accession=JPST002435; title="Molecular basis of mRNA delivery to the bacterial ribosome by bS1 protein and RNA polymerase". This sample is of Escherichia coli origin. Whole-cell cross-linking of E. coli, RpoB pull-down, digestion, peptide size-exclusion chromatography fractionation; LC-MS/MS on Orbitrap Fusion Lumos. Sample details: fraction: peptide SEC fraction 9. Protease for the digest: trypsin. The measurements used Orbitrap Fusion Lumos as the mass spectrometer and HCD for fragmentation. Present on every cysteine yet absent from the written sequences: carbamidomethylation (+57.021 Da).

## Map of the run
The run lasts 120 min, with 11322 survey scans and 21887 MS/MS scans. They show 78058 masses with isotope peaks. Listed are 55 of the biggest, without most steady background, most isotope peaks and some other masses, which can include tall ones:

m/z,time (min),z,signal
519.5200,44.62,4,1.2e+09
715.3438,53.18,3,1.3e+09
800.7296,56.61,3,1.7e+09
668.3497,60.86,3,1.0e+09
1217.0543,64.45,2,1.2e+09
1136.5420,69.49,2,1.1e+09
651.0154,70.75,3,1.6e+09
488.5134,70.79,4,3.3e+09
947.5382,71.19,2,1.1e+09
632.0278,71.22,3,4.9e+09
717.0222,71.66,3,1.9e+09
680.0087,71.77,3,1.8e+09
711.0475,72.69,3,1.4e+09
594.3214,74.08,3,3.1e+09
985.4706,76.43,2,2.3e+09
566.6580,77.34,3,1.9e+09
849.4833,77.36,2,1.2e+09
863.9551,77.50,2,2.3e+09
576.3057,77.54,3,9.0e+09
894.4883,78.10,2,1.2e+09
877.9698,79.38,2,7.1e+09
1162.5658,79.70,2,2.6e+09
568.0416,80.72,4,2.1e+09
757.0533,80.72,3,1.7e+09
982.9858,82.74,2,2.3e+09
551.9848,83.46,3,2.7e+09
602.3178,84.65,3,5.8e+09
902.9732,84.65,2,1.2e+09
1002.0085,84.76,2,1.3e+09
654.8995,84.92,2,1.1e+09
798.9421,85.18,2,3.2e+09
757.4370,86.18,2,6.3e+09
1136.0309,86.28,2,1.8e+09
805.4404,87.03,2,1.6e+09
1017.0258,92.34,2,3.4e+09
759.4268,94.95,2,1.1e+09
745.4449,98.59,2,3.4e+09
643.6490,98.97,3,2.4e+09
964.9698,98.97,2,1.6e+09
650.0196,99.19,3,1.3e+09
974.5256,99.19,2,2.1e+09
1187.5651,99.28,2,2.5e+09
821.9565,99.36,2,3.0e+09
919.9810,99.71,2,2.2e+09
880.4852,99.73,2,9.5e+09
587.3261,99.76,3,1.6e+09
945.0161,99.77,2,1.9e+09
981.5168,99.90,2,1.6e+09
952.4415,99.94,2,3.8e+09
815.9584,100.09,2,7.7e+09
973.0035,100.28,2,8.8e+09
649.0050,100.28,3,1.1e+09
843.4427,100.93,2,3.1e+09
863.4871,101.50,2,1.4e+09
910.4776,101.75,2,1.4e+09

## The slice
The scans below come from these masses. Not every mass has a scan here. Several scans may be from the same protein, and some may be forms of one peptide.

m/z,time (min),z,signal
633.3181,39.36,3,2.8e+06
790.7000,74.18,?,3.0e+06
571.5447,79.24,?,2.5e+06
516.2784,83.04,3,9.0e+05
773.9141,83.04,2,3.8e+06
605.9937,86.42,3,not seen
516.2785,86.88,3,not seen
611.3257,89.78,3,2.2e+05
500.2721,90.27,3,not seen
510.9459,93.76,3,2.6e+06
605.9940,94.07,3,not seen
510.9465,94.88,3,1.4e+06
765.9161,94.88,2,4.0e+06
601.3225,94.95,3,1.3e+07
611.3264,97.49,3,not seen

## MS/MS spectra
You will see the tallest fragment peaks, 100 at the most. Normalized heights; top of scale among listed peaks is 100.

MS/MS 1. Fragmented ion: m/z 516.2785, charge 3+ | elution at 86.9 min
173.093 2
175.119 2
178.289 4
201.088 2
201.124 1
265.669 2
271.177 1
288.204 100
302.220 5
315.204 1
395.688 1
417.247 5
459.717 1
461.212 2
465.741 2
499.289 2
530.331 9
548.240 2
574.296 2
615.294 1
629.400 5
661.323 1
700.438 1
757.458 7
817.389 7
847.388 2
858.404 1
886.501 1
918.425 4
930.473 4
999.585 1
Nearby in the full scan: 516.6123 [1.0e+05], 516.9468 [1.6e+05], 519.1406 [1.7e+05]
Interpretation: no reliable match

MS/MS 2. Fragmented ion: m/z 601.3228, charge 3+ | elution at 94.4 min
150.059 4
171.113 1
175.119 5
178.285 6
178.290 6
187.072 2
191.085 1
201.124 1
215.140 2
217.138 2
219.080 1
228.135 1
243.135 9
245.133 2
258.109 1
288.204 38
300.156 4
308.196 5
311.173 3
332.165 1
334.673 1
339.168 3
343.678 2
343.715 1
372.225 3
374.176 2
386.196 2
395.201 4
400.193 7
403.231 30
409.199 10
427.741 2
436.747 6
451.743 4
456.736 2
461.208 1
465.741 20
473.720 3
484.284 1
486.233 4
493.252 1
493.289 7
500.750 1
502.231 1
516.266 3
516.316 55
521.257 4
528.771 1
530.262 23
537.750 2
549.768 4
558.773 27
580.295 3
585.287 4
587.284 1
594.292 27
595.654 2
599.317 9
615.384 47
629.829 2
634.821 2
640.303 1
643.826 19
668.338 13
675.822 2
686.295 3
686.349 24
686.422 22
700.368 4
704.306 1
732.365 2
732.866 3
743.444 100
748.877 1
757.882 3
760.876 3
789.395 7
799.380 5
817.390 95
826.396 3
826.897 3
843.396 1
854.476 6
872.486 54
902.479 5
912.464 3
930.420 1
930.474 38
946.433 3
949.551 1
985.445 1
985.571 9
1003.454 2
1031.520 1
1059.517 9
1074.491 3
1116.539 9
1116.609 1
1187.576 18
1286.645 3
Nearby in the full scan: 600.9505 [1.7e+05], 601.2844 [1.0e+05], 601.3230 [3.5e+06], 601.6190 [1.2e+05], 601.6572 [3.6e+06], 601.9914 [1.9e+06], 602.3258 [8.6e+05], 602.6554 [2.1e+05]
Interpretation: ERAEISMLEGAVLDIR (near certain, 99%)
Annotation: 171.113 internal-AV; 175.119 y_1; 187.072 internal-EG; 191.085 internal-SM-CO; 201.124 internal-IS; 215.140 internal-EI-CO; 217.138 internal-ML-CO; 219.080 internal-SM; 228.135 internal-GAV; 243.135 internal-EI; 245.133 internal-ML; 258.109 internal-EGA; 288.204 y_2; 300.156 internal-LEG; 308.196 y_5^2+; 332.165 internal-ISM; 334.673 b_6-H2O^2+; 343.678 b_6^2+; 343.715 y_6^2+; 372.225 y_7^2+; 374.176 internal-MLE; 400.193 b_7-H2O^2+; 403.231 y_3; 409.199 b_7^2+; 427.741 y_8-H2O^2+; 436.747 y_8^2+; 456.736 b_8-H2O^2+; 461.208 internal-EISM; 465.741 b_8^2+; 484.284 y_9-H2O^2+; 486.233 b_4; 493.289 y_9^2+; 516.316 y_4; 521.257 b_9-H2O^2+; 530.262 b_9^2+; 549.768 b_10-H2O^2+; 558.773 b_10^2+; 585.287 b_11-H2O^2+; 594.292 b_11^2+; 599.317 b_5; 615.384 y_5; 634.821 b_12-H2O^2+; 643.826 b_12^2+; 668.338 b_6-H2O; 686.349 b_6; 686.422 y_6; 700.368 b_13^2+; 743.444 y_7; 748.877 b_14-H2O^2+; 757.882 b_14^2+; 789.395 a_7; 799.380 b_7-H2O; 817.390 b_7; 854.476 y_8-H2O; 872.486 y_8; 902.479 a_8; 912.464 b_8-H2O; 930.474 b_8; 985.571 y_9; 1031.520 a_9; 1059.517 b_9; 1116.539 b_10; 1116.609 y_10; 1187.576 b_11; 1286.645 b_12

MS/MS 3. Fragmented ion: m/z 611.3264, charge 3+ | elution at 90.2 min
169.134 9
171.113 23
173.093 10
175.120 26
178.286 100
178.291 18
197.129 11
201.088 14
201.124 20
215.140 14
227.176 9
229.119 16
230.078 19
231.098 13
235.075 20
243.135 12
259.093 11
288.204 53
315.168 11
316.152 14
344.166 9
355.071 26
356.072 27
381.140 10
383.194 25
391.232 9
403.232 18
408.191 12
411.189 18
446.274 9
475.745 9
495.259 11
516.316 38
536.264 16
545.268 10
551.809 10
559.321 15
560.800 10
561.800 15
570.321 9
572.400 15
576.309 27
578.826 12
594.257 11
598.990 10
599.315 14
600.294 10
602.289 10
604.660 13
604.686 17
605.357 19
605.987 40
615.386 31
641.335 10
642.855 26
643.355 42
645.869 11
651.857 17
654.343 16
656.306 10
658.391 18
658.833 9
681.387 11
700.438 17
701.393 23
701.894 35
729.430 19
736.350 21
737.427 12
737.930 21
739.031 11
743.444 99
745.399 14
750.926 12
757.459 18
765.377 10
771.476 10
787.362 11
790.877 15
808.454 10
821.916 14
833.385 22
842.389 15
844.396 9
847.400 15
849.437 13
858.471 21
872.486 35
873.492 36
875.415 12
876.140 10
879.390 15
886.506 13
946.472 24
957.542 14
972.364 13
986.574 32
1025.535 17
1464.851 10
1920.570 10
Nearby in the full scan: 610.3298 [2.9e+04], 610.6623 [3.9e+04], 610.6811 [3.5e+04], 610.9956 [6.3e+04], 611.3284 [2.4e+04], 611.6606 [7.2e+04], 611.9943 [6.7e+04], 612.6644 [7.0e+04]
Relative to scan 2, the neutral mass is about 30.01 Da heavier. Shared peaks include that scan's b_5, y_1, y_2, y_3, y_4, y_5 and y_7. Moved by the same mass, divided by the ion's charge: that scan's b_9^2+ to 545.268, b_12^2+ to 658.833.
Interpretation: ERAEISM[Oxidation]LE[Methyl]GAVLDIR (likely, 80%)
Annotation: 175.120 y_1; 288.204 y_2; 403.232 y_3; 408.191 b_7-H2O^2+; 516.316 y_4; 536.264 b_9-H2O^2+; 545.268 b_9^2+; 599.315 b_5; 600.294 b_11-H2O^2+; 615.386 y_5; 658.833 b_12^2+; 743.444 y_7; 833.385 b_7; 886.506 y_8; 946.472 b_8; 1025.535 b_9-CH4SO

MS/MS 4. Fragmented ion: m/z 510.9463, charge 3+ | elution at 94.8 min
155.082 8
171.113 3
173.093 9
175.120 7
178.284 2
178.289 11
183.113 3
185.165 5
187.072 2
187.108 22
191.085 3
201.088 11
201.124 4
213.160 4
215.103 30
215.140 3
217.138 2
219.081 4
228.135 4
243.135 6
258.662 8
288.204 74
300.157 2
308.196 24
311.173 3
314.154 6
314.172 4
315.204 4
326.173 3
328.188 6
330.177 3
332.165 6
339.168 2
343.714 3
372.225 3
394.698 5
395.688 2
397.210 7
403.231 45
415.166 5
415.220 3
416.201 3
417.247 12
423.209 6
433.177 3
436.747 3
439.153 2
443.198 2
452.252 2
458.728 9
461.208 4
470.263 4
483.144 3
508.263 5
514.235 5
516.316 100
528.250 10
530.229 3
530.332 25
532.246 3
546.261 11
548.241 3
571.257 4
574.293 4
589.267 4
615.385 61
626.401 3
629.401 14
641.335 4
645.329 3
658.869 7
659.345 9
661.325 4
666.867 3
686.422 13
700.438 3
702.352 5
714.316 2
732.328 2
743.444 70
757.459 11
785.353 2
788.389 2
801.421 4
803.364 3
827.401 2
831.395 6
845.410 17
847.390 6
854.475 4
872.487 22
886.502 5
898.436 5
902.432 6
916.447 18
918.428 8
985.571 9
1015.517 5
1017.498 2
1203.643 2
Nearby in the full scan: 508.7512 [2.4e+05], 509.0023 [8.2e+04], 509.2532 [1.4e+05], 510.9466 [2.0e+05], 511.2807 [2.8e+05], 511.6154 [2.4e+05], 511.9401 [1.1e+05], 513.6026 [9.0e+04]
Against scan 2, this peptide measures about 271.13 Da lighter. Recurring here: that scan's y_5^2+, y_6, y_6^2+, y_7, y_7^2+, y_8, y_8^2+ and y_9. Moved by the same mass: that scan's b_4 to 215.103 (b_2 here), b_5 to 328.188 (b_3 here), b_6 to 415.220 (b_4 here), b_7 to 546.261 (b_5 here), b_8 to 659.345 (b_6 here).
Interpretation: AE[Methyl]ISMLEGAVLDIR (very likely, 90%)
Annotation: 171.113 internal-AV; 175.120 y_1; 183.113 internal-IS-H2O; 185.165 internal-VL-CO; 187.072 internal-EG; 187.108 a_2; 191.085 internal-SM-CO; 201.124 internal-IS; 213.160 internal-VL; 215.103 b_2; 215.140 internal-LE-CO; 219.081 internal-SM; 228.135 internal-GAV; 243.135 internal-LE; 258.662 y_4^2+; 288.204 y_2; 300.157 internal-LEG; 308.196 y_5^2+; 314.154 internal-ISM-H2O; 328.188 b_3; 332.165 internal-ISM; 343.714 y_6^2+; 372.225 y_7^2+; 397.210 b_4-H2O; 403.231 y_3; 415.220 b_4; 436.747 y_8^2+; 461.208 internal-SMLE; 516.316 y_4; 528.250 b_5-H2O; 546.261 b_5; 615.385 y_5; 641.335 b_6-H2O; 658.869 y_12^2+; 659.345 b_6; 686.422 y_6; 743.444 y_7; 788.389 b_7; 827.401 b_8-H2O; 845.410 b_8; 854.475 y_8-H2O; 872.487 y_8; 898.436 b_9-H2O; 916.447 b_9; 985.571 y_9; 1015.517 b_10; 1203.643 y_11

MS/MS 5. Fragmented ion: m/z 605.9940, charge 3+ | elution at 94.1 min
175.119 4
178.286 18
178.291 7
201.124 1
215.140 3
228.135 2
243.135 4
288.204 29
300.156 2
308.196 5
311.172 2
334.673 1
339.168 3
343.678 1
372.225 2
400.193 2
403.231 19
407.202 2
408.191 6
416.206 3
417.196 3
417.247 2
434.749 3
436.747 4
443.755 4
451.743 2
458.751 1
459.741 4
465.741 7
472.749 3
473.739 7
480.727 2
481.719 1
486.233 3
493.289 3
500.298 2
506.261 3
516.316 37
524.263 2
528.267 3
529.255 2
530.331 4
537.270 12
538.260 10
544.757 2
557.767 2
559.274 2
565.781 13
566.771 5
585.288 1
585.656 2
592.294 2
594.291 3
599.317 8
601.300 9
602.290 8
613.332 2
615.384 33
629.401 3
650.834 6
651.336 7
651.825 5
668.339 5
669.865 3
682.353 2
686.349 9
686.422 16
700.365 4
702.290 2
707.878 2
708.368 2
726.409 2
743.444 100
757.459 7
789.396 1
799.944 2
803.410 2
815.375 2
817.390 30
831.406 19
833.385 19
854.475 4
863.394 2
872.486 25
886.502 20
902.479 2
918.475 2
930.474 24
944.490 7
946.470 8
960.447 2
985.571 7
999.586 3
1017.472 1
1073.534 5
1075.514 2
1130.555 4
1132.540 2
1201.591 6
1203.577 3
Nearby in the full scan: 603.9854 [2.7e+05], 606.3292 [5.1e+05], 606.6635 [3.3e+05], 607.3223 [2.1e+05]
Interpretation: no peptide assigned

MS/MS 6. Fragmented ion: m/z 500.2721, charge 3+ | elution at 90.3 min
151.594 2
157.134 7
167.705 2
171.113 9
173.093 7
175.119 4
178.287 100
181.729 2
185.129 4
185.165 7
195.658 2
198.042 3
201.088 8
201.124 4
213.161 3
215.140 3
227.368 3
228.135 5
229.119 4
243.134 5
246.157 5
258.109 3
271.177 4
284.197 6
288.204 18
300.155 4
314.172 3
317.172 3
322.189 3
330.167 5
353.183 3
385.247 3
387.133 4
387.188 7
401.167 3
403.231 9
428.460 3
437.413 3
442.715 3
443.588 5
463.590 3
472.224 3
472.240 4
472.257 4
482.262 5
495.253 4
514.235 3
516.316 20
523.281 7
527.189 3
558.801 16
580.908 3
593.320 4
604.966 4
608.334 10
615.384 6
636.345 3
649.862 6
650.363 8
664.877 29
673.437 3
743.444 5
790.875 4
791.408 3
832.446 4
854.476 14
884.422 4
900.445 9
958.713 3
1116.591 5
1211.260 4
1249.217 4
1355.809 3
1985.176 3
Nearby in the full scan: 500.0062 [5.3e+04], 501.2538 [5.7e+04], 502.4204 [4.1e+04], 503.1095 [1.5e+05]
Relative to scan 4, this peptide measures about 32.02 Da lighter. Recurring here: scan 4's y_1, y_2, y_3, y_4, y_5 and y_7. Shifted by that mass: scan 4's b_9 to 884.422.
Interpretation: AEISMLE[Dehydrated]GAVLDIR (likely, 65%); else AEIS[Dehydrated]MLEGAVLDIR (long shot, 20%)
The site of the modification is ambiguous.
Annotation, taking the likeliest candidate: 173.093 a_2; 175.119 y_1; 201.088 b_2; 228.135 internal-GAV; 271.177 y_2-NH3; 284.197 internal-AVL; 288.204 y_2; 314.172 b_3; 330.167 internal-EIS; 353.183 internal-LE[Dehydrated]GA; 403.231 y_3; 514.235 b_5-H2O; 516.316 y_4; 593.320 y_11^2+; 615.384 y_5; 649.862 y_12^2+; 650.363 y_12^2+ isotope; 743.444 y_7; 854.476 y_8; 884.422 b_9

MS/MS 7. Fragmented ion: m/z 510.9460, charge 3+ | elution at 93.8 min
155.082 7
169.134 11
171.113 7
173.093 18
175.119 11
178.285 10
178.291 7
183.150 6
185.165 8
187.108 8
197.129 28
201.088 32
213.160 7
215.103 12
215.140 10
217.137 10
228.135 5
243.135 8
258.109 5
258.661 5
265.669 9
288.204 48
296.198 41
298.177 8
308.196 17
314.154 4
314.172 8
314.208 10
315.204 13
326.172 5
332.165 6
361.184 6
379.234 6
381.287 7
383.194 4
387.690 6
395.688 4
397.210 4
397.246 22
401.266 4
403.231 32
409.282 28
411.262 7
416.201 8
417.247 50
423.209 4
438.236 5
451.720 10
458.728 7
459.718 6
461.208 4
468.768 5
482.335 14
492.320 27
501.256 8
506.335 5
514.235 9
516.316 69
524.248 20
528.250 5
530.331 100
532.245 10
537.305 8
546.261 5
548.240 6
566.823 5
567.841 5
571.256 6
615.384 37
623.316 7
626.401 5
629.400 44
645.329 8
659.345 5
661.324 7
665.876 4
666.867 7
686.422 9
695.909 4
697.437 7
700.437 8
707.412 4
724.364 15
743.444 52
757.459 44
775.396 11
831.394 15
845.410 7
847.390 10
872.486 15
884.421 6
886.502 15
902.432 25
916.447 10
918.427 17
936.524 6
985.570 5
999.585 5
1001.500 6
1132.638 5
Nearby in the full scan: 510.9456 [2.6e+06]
Interpretation: no reliable match

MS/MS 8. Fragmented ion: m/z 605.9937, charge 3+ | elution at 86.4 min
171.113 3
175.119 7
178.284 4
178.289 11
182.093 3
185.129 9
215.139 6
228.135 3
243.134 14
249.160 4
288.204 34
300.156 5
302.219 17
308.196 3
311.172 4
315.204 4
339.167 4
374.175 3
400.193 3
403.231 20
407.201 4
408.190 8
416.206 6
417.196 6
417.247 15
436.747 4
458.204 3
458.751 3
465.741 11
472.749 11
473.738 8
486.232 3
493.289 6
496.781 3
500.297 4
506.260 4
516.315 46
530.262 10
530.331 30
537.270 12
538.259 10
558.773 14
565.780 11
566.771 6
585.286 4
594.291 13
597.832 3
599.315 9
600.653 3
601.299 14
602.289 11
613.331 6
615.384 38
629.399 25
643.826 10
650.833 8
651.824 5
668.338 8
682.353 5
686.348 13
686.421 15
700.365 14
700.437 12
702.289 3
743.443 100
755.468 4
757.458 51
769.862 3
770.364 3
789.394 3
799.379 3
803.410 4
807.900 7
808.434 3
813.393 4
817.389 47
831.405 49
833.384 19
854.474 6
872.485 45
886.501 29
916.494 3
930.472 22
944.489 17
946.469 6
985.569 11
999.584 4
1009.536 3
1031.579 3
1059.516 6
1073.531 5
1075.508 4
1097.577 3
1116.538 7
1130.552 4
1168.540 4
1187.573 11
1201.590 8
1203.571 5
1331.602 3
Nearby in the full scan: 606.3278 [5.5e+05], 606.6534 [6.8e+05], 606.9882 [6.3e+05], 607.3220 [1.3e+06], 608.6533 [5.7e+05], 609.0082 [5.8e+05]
Interpretation: unassigned

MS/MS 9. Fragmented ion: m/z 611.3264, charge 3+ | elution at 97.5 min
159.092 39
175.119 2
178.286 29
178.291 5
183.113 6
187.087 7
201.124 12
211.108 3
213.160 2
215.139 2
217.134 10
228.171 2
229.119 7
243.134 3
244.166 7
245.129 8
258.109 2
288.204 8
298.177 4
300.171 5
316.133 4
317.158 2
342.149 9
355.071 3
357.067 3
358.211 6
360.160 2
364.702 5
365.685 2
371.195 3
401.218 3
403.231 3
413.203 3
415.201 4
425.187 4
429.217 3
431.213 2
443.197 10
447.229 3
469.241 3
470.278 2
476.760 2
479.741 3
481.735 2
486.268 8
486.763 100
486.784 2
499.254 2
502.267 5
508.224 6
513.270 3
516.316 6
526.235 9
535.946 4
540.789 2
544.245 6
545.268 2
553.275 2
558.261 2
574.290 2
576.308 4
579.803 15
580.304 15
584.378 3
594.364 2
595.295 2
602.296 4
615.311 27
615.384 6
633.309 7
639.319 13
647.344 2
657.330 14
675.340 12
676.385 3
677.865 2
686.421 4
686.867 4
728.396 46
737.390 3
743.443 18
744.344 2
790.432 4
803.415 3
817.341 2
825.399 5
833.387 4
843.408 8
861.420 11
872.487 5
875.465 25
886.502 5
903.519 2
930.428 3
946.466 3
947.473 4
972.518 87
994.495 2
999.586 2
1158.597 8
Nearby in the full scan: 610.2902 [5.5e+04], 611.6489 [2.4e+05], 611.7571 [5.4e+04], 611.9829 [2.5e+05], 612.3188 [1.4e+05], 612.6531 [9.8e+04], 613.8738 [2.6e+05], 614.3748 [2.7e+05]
Interpretation: ERAEISM[Oxidation]LE[Methyl]GAVLDIR (toss-up, 40%)
Annotation: 175.119 y_1; 288.204 y_2; 403.231 y_3; 516.316 y_4; 545.268 b_9^2+; 615.384 y_5; 686.421 y_6; 743.443 y_7; 833.387 b_7; 886.502 y_8; 946.466 b_8; 999.586 y_9

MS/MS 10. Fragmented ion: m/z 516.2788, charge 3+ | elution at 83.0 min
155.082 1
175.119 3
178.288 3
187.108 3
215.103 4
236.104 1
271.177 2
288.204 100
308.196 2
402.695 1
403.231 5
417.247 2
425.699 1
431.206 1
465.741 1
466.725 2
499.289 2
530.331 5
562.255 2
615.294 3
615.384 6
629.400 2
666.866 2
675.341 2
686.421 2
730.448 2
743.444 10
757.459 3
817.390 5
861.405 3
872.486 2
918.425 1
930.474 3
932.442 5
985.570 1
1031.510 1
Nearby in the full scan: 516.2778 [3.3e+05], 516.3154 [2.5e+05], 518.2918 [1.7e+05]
Compared with scan 4, the neutral mass is about 16.00 Da heavier. Shared peaks include that scan's y_2, y_3, y_5, y_5^2+, y_6, y_7, y_8 and y_9. Moved by the same mass: that scan's b_5 to 562.255, b_6 to 675.341, b_8 to 861.405, b_9 to 932.442, b_10 to 1031.510.
Interpretation: AE[Methyl]ISM[Oxidation]LEGAVLDIR (very likely, 90%)
Annotation: 175.119 y_1; 187.108 a_2; 215.103 b_2; 271.177 y_2-NH3; 288.204 y_2; 308.196 y_5^2+; 403.231 y_3; 499.289 y_4-NH3; 562.255 b_5; 615.384 y_5; 666.866 y_12^2+; 675.341 b_6; 686.421 y_6; 743.444 y_7; 861.405 b_8; 872.486 y_8; 932.442 b_9; 985.570 y_9; 1031.510 b_10

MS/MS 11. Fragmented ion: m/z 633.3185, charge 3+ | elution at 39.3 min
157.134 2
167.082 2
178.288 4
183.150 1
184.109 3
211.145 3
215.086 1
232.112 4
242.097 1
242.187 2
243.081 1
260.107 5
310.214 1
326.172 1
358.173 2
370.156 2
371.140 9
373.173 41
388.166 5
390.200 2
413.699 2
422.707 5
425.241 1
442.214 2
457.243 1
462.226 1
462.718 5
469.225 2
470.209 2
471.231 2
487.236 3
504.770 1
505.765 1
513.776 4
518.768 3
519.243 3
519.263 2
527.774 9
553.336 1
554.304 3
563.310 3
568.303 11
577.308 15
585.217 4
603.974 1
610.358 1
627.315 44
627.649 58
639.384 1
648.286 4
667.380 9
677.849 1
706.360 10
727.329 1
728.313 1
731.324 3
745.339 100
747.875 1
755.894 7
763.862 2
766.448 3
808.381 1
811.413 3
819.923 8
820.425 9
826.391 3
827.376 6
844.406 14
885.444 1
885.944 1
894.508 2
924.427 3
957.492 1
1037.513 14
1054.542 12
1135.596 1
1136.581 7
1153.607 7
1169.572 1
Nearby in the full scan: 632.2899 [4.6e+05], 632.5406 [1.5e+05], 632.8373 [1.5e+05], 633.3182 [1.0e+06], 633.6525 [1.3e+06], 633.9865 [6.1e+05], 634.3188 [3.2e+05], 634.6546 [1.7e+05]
Interpretation: none found

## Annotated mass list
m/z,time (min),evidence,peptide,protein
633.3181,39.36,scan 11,unlabelled,-
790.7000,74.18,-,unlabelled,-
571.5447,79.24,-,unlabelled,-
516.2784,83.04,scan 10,AE[Methyl]ISM[Oxidation]LEGAVLDIR,Glutathione S-transferase class-mu 26 kDa isozyme (P08515)
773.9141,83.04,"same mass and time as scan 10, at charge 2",AE[Methyl]ISM[Oxidation]LEGAVLDIR,Glutathione S-transferase class-mu 26 kDa isozyme (P08515)
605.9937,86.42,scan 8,unlabelled,-
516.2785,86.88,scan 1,unlabelled,-
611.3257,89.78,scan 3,ERAEISM[Oxidation]LE[Methyl]GAVLDIR (uncertain),"Glutathione S-transferase class-mu 26 kDa isozyme (P08515), if the peptide is right"
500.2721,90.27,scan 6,AEISMLE[Dehydrated]GAVLDIR (site uncertain),Glutathione S-transferase class-mu 26 kDa isozyme (P08515)
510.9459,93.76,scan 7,unlabelled,-
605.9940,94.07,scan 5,unlabelled,-
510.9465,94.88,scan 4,AE[Methyl]ISMLEGAVLDIR,Glutathione S-transferase class-mu 26 kDa isozyme (P08515)
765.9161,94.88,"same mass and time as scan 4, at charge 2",AE[Methyl]ISMLEGAVLDIR,Glutathione S-transferase class-mu 26 kDa isozyme (P08515)
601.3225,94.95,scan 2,ERAEISMLEGAVLDIR,Glutathione S-transferase class-mu 26 kDa isozyme (P08515)
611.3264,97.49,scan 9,ERAEISM[Oxidation]LE[Methyl]GAVLDIR (only a guess),"Glutathione S-transferase class-mu 26 kDa isozyme (P08515), if the peptide is right"

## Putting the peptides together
- Scans 2, 4, 6 and 10: 2 peptides of Glutathione S-transferase class-mu 26 kDa isozyme (P08515, Schistosoma japonicum). These scans cover residues 88-103 of its 218 residues. Scans 3 and 9 may belong here too.